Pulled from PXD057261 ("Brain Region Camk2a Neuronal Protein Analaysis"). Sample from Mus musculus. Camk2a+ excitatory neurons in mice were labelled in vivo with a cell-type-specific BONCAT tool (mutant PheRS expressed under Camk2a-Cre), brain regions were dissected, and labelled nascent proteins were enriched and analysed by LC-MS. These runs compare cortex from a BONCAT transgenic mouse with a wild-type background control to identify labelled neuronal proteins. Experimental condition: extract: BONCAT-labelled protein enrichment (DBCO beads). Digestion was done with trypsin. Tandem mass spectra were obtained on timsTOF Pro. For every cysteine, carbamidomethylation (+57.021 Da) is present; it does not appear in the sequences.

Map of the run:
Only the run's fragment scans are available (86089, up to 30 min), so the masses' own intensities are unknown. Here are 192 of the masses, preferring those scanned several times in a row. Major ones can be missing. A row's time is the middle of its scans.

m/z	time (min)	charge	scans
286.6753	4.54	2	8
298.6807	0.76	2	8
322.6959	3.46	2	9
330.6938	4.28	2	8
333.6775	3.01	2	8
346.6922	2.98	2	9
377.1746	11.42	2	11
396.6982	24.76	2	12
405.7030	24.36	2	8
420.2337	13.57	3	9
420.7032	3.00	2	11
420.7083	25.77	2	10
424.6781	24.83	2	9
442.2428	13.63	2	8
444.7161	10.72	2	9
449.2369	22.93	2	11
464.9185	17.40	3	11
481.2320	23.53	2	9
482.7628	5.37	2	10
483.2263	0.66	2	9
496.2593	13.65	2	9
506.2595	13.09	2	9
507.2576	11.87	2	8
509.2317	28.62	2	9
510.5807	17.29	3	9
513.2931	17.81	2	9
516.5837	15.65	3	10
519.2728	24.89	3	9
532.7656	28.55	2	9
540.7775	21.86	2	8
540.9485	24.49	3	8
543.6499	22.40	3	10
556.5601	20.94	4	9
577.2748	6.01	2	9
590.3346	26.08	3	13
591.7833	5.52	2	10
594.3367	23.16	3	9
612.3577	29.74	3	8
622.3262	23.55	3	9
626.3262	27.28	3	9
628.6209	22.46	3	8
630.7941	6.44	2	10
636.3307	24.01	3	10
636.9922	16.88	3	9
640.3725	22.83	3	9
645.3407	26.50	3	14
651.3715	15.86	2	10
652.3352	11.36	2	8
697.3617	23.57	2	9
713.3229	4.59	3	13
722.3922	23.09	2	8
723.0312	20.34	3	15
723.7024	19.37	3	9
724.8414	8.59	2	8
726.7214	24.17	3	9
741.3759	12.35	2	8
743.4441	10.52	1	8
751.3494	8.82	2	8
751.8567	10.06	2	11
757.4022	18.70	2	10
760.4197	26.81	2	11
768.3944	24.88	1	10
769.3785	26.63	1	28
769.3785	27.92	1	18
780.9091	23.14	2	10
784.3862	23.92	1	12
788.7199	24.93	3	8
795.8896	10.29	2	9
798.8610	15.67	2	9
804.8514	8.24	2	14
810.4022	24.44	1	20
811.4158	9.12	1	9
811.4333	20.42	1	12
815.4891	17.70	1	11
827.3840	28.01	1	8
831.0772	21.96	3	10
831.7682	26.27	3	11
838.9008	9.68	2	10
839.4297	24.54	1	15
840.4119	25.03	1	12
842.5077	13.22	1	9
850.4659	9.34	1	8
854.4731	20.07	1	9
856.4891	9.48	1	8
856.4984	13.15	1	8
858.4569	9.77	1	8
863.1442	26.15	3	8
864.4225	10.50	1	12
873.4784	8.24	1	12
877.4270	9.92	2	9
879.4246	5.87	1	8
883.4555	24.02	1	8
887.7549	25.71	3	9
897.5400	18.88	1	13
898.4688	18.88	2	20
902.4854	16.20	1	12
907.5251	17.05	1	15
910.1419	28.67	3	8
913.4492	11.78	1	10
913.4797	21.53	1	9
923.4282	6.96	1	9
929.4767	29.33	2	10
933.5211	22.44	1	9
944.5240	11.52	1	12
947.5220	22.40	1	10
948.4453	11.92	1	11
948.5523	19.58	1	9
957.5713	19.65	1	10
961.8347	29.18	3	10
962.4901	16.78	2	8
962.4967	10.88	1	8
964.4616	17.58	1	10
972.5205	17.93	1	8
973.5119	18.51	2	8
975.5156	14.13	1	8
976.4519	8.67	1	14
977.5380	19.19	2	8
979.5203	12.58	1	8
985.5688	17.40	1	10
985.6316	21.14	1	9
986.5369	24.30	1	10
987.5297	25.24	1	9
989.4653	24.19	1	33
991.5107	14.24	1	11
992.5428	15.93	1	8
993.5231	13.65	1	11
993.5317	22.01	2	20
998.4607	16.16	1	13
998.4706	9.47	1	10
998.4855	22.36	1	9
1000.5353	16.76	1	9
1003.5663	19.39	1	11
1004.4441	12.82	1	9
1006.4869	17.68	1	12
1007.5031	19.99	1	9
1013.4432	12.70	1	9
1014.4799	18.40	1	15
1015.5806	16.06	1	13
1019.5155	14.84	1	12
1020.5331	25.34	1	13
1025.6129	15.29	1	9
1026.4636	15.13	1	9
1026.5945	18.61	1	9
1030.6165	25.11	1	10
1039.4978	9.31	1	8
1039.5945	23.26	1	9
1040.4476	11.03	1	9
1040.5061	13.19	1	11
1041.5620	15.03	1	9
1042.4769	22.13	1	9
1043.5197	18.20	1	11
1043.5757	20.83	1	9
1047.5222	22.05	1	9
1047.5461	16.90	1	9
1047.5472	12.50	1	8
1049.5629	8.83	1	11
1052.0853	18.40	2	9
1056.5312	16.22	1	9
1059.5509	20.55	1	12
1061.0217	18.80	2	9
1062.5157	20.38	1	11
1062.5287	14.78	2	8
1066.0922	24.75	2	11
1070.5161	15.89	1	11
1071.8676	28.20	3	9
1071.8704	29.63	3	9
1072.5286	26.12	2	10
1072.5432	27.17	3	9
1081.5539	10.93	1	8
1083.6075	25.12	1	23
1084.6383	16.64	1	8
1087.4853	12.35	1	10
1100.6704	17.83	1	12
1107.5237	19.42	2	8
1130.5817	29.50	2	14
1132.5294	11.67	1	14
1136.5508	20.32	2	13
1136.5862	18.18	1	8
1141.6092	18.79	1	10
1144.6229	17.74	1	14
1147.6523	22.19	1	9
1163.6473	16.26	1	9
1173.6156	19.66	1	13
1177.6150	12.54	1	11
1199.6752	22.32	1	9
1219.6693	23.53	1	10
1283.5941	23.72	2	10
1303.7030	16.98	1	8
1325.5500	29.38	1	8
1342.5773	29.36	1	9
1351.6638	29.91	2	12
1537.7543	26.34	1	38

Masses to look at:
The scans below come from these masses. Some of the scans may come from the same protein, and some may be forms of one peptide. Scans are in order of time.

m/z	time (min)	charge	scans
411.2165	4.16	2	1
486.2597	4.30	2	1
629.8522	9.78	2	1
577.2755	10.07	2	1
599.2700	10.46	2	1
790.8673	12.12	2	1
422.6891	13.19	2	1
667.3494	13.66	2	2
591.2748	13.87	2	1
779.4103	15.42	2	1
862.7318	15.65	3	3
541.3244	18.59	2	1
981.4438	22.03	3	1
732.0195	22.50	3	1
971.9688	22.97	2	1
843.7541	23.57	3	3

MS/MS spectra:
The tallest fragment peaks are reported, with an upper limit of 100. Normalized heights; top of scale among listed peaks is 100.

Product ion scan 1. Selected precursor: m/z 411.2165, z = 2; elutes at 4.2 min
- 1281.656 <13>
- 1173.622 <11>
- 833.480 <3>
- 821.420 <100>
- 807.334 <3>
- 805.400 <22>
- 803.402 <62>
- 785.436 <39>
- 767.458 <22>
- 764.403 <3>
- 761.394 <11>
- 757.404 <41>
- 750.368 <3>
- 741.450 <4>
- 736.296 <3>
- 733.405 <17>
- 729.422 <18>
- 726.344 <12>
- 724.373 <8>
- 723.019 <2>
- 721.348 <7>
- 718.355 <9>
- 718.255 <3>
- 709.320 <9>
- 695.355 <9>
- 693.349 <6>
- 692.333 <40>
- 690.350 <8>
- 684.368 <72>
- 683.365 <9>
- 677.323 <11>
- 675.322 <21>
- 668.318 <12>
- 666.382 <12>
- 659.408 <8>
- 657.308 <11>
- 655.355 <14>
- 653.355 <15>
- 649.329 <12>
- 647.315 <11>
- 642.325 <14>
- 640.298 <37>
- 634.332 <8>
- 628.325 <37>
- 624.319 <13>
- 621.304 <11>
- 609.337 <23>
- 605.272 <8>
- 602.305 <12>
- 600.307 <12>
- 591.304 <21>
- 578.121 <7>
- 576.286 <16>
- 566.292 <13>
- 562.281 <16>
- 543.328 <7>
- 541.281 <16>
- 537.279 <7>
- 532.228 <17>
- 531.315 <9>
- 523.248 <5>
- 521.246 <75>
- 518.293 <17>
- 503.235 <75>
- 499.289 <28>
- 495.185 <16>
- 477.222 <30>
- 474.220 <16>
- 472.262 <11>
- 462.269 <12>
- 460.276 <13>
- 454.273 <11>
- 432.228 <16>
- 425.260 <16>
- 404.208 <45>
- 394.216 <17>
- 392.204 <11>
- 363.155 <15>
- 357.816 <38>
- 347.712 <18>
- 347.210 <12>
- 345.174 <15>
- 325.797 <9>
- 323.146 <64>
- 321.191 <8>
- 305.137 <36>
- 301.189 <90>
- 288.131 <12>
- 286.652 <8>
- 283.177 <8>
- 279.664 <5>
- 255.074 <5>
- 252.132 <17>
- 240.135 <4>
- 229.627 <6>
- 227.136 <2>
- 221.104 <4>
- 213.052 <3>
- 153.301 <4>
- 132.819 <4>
Annotated peaks:
ion	m/z
y3 +PGK	301.189
y5 +PT	499.289
y7 +GQ	684.368
b3 +HGQ	323.146
b5 +PT	521.246
b7 +PG	675.322
y3-18	283.177
y6-18	609.337
b3-18	305.137
b5-18	503.235
b7-18	657.308
Putative IDs:
#1 HGQPTPGK | less likely, 30%

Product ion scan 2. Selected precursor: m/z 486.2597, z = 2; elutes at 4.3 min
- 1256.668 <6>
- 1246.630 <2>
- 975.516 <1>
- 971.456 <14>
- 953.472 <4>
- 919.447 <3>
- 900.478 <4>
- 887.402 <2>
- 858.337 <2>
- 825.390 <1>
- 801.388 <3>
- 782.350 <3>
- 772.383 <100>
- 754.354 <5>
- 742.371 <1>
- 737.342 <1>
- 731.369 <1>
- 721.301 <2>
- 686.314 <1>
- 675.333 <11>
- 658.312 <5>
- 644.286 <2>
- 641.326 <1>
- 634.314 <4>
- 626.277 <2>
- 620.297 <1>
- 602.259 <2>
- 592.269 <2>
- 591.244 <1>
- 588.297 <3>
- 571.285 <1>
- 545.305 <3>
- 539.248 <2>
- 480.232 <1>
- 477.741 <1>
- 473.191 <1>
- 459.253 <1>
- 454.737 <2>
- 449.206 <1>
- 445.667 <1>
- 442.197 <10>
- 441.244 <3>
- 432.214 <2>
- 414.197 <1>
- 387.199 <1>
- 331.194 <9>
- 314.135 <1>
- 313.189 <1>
Annotated peaks:
ion	m/z
y3 +PSK	331.194
y4 +Q	459.253
y5 +E	588.297
y6 +S	675.333
y7 +P	772.383
y8 +K	900.478
b6	641.326
y3-18	313.189
y4-18	441.244
y6-17	658.312
parent-17^2	477.741
int PSE	314.135
int PSEQP	539.248
int PSEQPS	626.277
Putative IDs:
#1 AKPSEQPSK | almost certain, 99%

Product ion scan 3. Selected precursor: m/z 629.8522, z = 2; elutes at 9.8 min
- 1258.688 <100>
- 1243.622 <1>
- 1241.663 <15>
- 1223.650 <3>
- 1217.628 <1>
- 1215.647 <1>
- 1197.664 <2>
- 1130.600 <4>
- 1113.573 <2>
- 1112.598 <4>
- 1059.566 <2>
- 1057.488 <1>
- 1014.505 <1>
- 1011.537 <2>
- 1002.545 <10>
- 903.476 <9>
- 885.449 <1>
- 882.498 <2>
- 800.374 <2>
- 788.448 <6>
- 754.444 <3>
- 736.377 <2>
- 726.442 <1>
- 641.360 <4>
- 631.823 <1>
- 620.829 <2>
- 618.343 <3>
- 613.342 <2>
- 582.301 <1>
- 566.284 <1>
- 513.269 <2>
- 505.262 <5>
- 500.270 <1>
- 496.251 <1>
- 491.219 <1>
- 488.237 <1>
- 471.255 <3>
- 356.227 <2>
Annotated peaks:
ion	m/z
y4	505.262
y5 +I	618.343
y7 +GL	788.448
y8 +D	903.476
y9 +V	1002.545
y10 +Q	1130.600
b3 +KQV	356.227
b4 +D	471.255
b6 +GL	641.360
b7 +I	754.444
b8 +Q	882.498
b9 +E	1011.537
b10 +T	1112.598
y4-17	488.237
y10-17	1113.573
Putative IDs:
#1 KQVDGLIQETK | almost certain, 99%

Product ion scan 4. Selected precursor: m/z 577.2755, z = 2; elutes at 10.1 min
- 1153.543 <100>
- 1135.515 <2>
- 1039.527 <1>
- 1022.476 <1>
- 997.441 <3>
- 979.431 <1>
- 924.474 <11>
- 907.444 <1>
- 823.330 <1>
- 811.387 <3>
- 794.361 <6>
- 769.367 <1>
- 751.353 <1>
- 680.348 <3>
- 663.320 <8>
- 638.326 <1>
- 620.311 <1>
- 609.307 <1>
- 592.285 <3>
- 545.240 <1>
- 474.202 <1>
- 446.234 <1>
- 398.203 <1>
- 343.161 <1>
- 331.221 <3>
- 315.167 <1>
Annotated peaks:
ion	m/z
y2 +RR	331.221
y4 +YD	609.307
y5 +A	680.348
y6 +M	811.387
y7 +L	924.474
b4	343.161
b5 +M	474.202
b6 +A	545.240
b8 +YD	823.330
b9 +R	979.431
y4-17	592.285
y5-17	663.320
y6-17	794.361
y7-17	907.444
y8-17	1022.476
a4	315.167
parent	1153.543
Putative IDs:
#1 GGDLMAYDRR | almost certain, 99%

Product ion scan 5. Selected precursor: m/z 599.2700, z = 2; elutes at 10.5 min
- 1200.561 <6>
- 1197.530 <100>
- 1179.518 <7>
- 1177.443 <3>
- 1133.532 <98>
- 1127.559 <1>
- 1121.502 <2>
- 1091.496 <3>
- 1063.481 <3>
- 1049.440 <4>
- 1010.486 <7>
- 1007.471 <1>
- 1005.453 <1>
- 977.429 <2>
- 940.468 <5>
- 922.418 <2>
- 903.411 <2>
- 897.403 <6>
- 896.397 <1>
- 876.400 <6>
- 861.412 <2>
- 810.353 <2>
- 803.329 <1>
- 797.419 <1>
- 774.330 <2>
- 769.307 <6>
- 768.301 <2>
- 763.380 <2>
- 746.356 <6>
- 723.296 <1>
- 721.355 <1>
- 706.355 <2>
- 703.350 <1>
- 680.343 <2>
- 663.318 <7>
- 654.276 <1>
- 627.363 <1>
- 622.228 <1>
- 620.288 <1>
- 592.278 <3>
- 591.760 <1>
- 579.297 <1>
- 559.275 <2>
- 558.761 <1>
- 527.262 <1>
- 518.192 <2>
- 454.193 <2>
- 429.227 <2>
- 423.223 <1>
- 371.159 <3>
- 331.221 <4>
Annotated peaks:
ion	m/z
y2 +RR	331.221
y5 +AYD	680.343
y7 +LM[+15.9949]	940.468
b4	371.159
b5 +M[+15.9949]	518.192
y4-17	592.278
y5-17	663.318
y6-64	763.380
y6-17	810.353
b5-64	454.193
parent	1197.530
Putative IDs:
#1 [+27.9949]-GGDLM[+15.9949]AYDRR | less likely, 35%

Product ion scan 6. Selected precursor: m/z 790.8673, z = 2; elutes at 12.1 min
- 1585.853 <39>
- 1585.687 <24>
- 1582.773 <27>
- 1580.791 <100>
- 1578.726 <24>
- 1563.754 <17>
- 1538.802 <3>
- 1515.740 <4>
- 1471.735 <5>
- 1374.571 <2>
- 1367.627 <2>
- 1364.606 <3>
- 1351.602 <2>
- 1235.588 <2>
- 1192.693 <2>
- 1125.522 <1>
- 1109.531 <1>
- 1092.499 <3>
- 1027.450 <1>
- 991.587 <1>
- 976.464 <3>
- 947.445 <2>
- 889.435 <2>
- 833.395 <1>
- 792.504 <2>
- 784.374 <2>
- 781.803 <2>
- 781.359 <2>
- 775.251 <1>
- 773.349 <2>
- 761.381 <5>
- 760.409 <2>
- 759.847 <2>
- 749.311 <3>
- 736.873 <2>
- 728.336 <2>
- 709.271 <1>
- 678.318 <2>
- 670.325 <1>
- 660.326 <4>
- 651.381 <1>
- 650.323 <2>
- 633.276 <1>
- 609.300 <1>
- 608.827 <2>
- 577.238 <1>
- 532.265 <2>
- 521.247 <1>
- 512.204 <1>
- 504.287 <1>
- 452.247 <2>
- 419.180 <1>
Annotated peaks:
ion	m/z
y5	532.265
y6 +Q	660.326
y7 +T	761.381
y9 +GA	889.435
y10 +S	976.464
b7	749.311
Putative IDs:
#1 GELW[+3.9949]DSGATQGQEAK | less likely, 35%

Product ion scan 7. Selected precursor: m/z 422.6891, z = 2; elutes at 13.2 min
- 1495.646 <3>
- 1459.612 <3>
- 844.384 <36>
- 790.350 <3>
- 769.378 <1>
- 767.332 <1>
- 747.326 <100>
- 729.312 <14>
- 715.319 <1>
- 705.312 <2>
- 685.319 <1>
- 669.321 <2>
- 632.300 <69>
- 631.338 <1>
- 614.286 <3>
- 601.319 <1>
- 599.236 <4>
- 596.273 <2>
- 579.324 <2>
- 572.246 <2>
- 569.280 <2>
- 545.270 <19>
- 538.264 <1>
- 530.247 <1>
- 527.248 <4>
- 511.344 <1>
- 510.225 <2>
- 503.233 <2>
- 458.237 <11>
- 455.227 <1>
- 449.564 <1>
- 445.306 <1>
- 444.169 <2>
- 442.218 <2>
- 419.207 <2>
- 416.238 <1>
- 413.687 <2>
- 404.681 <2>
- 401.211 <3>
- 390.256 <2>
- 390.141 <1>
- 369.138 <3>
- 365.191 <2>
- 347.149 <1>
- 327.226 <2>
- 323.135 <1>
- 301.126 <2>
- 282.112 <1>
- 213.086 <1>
Annotated peaks:
ion	m/z
y3 +PER	401.211
y4 +G	458.237
y5 +S	545.270
y6 +S	632.300
y7 +D	747.326
b2 +PD	213.086
b5 +SSG	444.169
y5-18	527.248
y6-18	614.286
y7-18	729.312
b3-18	282.112
b4-18	369.138
parent-18^2	413.687
parent	844.384
Putative IDs:
#1 PDSSGPER | highly likely, 90%

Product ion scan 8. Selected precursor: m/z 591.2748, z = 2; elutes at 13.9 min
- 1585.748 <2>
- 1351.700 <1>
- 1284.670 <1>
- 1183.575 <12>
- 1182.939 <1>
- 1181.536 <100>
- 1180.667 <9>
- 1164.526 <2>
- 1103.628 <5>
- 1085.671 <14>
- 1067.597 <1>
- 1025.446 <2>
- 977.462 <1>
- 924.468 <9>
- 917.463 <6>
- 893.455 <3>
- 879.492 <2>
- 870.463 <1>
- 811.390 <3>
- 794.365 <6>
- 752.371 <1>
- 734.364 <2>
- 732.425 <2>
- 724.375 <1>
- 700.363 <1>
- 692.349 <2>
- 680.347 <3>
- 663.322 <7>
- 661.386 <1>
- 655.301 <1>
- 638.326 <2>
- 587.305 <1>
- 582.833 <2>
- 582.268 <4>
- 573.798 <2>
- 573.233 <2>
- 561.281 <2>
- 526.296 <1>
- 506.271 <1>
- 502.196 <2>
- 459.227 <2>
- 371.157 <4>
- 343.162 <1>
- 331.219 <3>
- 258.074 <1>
Against scan 4, this peptide measures about 28.00 Da heavier. Recurring here: that scan's y2, y5, y6 and y7. Shifted by that mass: scan 4's b4 to 371.157, b5 to 502.196, b6 to 573.233.
Annotated peaks:
ion	m/z
y2 +RR	331.219
y5 +AYD	680.347
y6 +M	811.390
y7 +L	924.468
b3 +[+27.9949]-GGD	258.074
b4 +L	371.157
b5 +M	502.196
b6 +A	573.233
y5-17	663.322
y6-17	794.365
a4	343.162
parent-18^2	582.268
parent	1181.536
Putative IDs:
#1 [+27.9949]-GGDLMAYDRR | more likely than not, 80%

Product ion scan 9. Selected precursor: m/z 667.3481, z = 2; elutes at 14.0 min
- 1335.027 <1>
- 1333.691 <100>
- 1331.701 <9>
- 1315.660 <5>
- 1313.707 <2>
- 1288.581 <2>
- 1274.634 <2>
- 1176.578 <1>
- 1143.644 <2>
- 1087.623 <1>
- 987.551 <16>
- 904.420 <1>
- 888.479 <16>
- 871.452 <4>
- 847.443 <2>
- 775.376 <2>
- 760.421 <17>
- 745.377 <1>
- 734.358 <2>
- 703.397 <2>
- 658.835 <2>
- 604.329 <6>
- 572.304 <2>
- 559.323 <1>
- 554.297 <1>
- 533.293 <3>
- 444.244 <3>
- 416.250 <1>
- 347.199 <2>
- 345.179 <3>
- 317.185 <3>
Annotated peaks:
ion	m/z
y5	559.323
y7 +AD	745.377
b7	775.376
b8 +E	904.420
parent-17^2	658.835
parent	1333.691
Putative IDs:
#1 RPTSFADELAAR | highly likely, 90%
Likely co-fragmented peptide: TSGVVQGVASVAEK, charge 2, m/z 666.36; its peaks: b4 345.179, b5 444.244, y5 533.293, b6 572.304, y6 604.329, y7 703.397, y8 760.421, y9 888.479, y10 987.551, y12 1143.644

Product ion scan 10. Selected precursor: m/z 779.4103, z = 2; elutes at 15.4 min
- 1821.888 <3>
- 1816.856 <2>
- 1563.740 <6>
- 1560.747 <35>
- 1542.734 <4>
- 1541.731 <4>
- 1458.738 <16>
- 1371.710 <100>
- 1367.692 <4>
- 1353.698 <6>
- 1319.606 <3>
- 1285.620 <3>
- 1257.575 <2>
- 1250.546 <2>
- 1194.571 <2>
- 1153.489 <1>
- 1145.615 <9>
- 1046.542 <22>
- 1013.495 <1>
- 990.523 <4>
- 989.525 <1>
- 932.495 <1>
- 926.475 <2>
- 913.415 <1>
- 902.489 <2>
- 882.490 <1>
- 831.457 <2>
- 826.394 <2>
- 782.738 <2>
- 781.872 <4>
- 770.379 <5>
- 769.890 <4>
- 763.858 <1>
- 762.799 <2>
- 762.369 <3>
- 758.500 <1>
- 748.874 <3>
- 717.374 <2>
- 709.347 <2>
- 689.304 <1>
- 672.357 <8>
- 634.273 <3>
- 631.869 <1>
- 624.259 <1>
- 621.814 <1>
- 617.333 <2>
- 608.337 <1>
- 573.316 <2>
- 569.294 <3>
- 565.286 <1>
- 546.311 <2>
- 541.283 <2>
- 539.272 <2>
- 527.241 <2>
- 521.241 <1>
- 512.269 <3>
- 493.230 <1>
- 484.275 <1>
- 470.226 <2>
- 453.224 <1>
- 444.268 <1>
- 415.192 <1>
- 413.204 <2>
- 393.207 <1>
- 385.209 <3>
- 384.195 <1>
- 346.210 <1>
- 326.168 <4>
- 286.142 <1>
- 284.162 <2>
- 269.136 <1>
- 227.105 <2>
Annotated peaks:
ion	m/z
y3 +AQK	346.210
y8	831.457
y9 +A	902.489
y10 +S	989.525
y11 +G	1046.542
y12 +V	1145.615
y12^2	573.316
y14 +PE	1371.710
y15 +S	1458.738
b3 +VSP	284.162
b4 +E	413.204
b5 +V	512.269
b6 +G	569.294
y14-18	1353.698
b8-18	709.347
a4	385.209
a5	484.275
int EVG	286.142
int PEV	326.168
int PEVGS	470.226
Putative IDs:
#1 VSPEVGSADVASIAQK | almost certain, 99%

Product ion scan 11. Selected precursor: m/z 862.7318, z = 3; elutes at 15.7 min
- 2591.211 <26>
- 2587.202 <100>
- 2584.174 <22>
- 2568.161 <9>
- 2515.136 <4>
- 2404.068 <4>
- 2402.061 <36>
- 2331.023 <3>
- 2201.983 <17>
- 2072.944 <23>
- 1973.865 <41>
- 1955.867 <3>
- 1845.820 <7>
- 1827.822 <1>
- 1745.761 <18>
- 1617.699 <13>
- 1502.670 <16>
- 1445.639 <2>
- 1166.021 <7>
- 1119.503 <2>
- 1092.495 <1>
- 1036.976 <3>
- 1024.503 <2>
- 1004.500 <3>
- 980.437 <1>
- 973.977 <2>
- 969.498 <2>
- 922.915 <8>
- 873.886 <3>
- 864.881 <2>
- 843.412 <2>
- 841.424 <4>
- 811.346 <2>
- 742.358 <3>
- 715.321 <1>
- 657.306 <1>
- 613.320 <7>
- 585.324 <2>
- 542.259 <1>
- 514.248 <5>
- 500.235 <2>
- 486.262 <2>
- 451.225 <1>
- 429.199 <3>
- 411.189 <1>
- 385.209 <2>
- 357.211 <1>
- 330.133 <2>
Annotated peaks:
ion	m/z
y9	1004.500
y13	1445.639
y14 +G	1502.670
y15 +D	1617.699
y16 +Q	1745.761
y17^2 +V	922.915
y18 +E	1973.865
y19 +V	2072.944
y19^2	1036.976
y20 +E	2201.983
y21 +E	2331.023
y21^2	1166.021
y22 +A	2402.061
y23 +L	2515.136
b4	385.209
b5 +E	514.248
b6 +V	613.320
b7 +E	742.358
b8 +V	841.424
b9 +Q	969.498
y16-17^2	864.881
y17-17	1827.822
y18-18	1955.867
y20-18^2	1092.495
a4	357.211
a6	585.324
int AEEV	429.199
Putative IDs:
#1 ALAEEVEVQDGPNDDGEMVMRPGK | more likely than not, 75%

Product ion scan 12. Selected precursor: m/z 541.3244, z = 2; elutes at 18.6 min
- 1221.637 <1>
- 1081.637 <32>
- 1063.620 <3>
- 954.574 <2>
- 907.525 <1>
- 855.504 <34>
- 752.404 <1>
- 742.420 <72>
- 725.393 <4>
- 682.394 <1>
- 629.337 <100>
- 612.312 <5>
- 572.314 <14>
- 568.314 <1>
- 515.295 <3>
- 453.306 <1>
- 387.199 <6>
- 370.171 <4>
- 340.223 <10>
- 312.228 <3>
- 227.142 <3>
Annotated peaks:
ion	m/z
y3 +PDR	387.199
y4 +K	515.295
y5 +G	572.314
y6 +G	629.337
y7 +I	742.420
y8 +L	855.504
y9 +V	954.574
b2 +[+27.9949]-VV	227.142
b3 +L	340.223
b4 +I	453.306
b9	907.525
y3-17	370.171
y6-17	612.312
y7-17	725.393
a3	312.228
parent	1081.637
Putative IDs:
#1 [+27.9949]-VVLIGGKPDR | highly likely, 90%

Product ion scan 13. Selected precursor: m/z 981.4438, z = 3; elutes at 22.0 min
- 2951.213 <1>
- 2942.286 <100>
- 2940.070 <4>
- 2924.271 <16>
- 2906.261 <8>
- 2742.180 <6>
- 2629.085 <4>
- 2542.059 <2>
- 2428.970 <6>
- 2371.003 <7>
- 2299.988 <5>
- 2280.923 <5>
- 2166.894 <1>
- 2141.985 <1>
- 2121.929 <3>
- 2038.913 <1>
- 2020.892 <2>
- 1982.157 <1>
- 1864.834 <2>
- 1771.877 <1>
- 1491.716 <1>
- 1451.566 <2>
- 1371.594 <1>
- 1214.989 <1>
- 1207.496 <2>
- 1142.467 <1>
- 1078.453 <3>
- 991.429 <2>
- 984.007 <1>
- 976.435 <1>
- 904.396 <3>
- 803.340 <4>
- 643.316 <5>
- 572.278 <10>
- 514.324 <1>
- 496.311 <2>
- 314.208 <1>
Annotated peaks:
ion	m/z
y5	572.278
y6 +A	643.316
y7 +C	803.340
y8 +T	904.396
y9 +S	991.429
y10 +S	1078.453
y11 +E	1207.496
y13 +ED	1451.566
y19	2166.894
y21 +FD	2428.970
y21^2	1214.989
y22 +L	2542.059
y23 +S	2629.085
y24 +L	2742.180
y24^2	1371.594
b3 +TVL	314.208
b5 +SL	514.324
b13	1491.716
b16 +EDE	1864.834
b17^2 +S	976.435
b18 +S	2038.913
b20 +TC	2299.988
b21 +A	2371.003
b5-18	496.311
b18-18	2020.892
b19-18	2121.929
parent	2942.286
Putative IDs:
#1 TVLSLFDEDEDKVEDESSTCAPQDGR | highly likely, 90%

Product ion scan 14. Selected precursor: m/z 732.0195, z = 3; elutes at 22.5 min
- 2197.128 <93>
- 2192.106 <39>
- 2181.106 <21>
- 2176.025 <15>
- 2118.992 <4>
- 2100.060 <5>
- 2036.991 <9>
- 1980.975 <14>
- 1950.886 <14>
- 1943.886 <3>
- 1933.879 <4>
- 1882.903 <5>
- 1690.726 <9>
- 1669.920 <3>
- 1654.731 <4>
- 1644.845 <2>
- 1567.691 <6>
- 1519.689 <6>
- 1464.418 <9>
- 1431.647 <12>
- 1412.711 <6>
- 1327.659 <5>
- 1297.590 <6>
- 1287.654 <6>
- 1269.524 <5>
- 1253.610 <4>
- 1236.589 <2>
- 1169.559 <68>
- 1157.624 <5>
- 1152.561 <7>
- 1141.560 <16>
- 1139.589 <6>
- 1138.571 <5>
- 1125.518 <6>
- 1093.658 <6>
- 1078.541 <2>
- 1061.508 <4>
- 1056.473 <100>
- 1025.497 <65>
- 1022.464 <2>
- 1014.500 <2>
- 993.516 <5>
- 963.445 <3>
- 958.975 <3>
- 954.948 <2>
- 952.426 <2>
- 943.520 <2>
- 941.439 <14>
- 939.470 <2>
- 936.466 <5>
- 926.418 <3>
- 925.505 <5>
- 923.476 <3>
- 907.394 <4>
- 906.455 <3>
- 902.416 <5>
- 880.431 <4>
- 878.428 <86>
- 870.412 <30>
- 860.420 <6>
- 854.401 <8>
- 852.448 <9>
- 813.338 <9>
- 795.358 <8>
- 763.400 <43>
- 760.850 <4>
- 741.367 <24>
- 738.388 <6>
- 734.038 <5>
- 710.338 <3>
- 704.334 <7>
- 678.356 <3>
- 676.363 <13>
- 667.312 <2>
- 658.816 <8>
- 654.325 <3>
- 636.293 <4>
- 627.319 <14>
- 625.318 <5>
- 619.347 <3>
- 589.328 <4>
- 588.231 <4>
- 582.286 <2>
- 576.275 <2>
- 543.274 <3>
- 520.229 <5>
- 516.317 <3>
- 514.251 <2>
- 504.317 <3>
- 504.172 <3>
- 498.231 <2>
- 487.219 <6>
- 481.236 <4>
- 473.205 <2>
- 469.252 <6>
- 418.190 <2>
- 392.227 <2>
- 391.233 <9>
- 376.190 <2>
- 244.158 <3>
Annotated peaks:
ion	m/z
y3 +FPK	391.233
y4 +I	504.317
y5 +D	619.347
y6 +G	676.363
y7 +S	763.400
y8 +D	878.428
y9 +F	1025.497
y10 +L	1138.571
y11 +D	1253.610
b4	469.252
b6 +TG	627.319
b7 +N	741.367
b8 +E	870.412
b9 +A	941.439
b10 +D	1056.473
b11 +L	1169.559
b12^2 +F	658.816
b13 +D	1431.647
b16 +SGD	1690.726
b17^2 +I	902.416
b18 +F	1950.886
y8-18	860.420
y11-17	1236.589
y16-18^2	854.401
b10-17^2	520.229
b11-18^2	576.275
b18-17	1933.879
a11	1141.560
int DLF	376.190
int PQTGN	498.231
Putative IDs:
#1 SRPQTGNEADLFDSGDIFPK | almost certain, 99%

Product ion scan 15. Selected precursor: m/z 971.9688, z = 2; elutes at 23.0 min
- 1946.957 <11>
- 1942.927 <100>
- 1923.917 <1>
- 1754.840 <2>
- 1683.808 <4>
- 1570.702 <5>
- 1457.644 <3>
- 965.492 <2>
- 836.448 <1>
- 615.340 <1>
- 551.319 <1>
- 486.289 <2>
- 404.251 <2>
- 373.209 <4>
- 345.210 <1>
Annotated peaks:
ion	m/z
y3 +KEK	404.251
y4 +F	551.319
y7 +GDL	836.448
y8 +E	965.492
y12	1457.644
y13 +I	1570.702
y14 +I	1683.808
y15 +A	1754.840
b4	373.209
b5 +I	486.289
b6-18	615.340
a4	345.210
parent	1942.927
Putative IDs:
#1 STAIIFDDDEGDLFKEK | almost certain, 99%

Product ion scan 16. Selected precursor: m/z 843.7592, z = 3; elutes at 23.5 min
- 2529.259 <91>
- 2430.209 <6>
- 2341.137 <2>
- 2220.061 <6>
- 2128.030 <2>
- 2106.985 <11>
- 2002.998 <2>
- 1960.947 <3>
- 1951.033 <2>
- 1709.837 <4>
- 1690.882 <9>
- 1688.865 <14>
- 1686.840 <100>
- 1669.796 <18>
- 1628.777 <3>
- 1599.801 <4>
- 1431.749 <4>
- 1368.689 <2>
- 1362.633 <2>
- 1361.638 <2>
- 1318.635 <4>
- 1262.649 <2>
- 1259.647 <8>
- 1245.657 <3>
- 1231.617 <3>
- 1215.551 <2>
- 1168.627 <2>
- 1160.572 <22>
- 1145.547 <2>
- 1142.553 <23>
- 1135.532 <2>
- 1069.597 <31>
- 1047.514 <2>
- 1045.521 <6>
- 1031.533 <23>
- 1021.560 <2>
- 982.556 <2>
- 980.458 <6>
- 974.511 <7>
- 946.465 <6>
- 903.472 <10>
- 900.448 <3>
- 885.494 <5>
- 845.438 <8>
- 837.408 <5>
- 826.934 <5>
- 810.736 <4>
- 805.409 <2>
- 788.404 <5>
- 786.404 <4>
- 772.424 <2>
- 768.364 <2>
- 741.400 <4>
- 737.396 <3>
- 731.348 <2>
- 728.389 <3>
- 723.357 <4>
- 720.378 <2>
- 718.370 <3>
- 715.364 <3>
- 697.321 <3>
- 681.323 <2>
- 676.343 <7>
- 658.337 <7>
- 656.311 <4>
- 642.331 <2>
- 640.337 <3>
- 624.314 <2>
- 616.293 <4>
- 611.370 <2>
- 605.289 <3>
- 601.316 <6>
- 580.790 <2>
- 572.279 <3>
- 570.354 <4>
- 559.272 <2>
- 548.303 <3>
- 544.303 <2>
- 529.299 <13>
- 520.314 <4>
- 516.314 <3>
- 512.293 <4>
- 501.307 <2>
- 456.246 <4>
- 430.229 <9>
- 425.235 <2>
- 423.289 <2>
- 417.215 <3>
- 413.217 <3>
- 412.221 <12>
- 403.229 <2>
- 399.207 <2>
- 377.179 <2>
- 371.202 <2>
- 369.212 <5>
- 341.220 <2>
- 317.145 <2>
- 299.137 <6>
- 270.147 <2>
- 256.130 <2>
Annotated peaks:
ion	m/z
y5	601.316
y8 +GVK	885.494
y10 +PS	1069.597
y15	1628.777
y18^2 +SDE	980.458
y19 +F	2106.985
y20 +L	2220.061
y22 +PL	2430.209
y22^3	810.736
b4	423.289
b5 +F	570.354
b7 +SD	772.424
b10 +EED	1145.547
b12 +SE	1361.638
b21^2	1135.532
y12-18^2	640.337
parent	2529.259
b12+i	1362.633
Putative IDs:
#1 VPLLFSDEEDSEVPSGVKPEDLK | highly likely, 90%

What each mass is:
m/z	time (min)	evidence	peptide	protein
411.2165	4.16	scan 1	HGQPTPGK (only a guess)	Washc2, if the peptide is right
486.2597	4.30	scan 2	AKPSEQPSK	Washc2
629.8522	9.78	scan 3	KQVDGLIQETK	Washc2
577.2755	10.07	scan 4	GGDLMAYDRR	Hnrnpk
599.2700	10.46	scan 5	[+27.9949]-GGDLM[+15.9949]AYDRR (only a guess)	Hnrnpk, if the peptide is right
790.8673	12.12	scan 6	GELW[+3.9949]DSGATQGQEAK (only a guess)	Washc2, if the peptide is right
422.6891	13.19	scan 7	PDSSGPER	Hnrnpk
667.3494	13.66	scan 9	RPTSFADELAAR	Washc2
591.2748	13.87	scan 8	[+27.9949]-GGDLMAYDRR (uncertain)	Hnrnpk, if the peptide is right
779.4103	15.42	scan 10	VSPEVGSADVASIAQK	Washc2
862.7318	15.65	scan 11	ALAEEVEVQDGPNDDGEMVMRPGK (uncertain)	-
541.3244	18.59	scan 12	[+27.9949]-VVLIGGKPDR	Hnrnpk
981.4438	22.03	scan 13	TVLSLFDEDEDKVEDESSTCAPQDGR	Washc2
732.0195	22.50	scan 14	SRPQTGNEADLFDSGDIFPK	Washc2
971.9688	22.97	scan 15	STAIIFDDDEGDLFKEK	Washc2
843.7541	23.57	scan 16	VPLLFSDEEDSEVPSGVKPEDLK	Washc2

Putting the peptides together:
- Scans 2, 3, 9, 10, 13, 14, 15 and 16: 8 peptides of WASH complex subunit 2 (Washc2, Q6PGL7). These scans cover residues 62-72, 281-292, 472-488, 597-605, 718-740, 746-761, 795-820 and 1114-1133 of its 1334 residues. Scans 1 and 6 may belong here too.
- Scans 4, 7 and 12: 3 peptides of Heterogeneous nuclear ribonucleoprotein K (Hnrnpk, P61979). These scans cover residues 79-86, 192-201 and 317-326 of its 463 residues. Scans 5 and 8 may belong here too.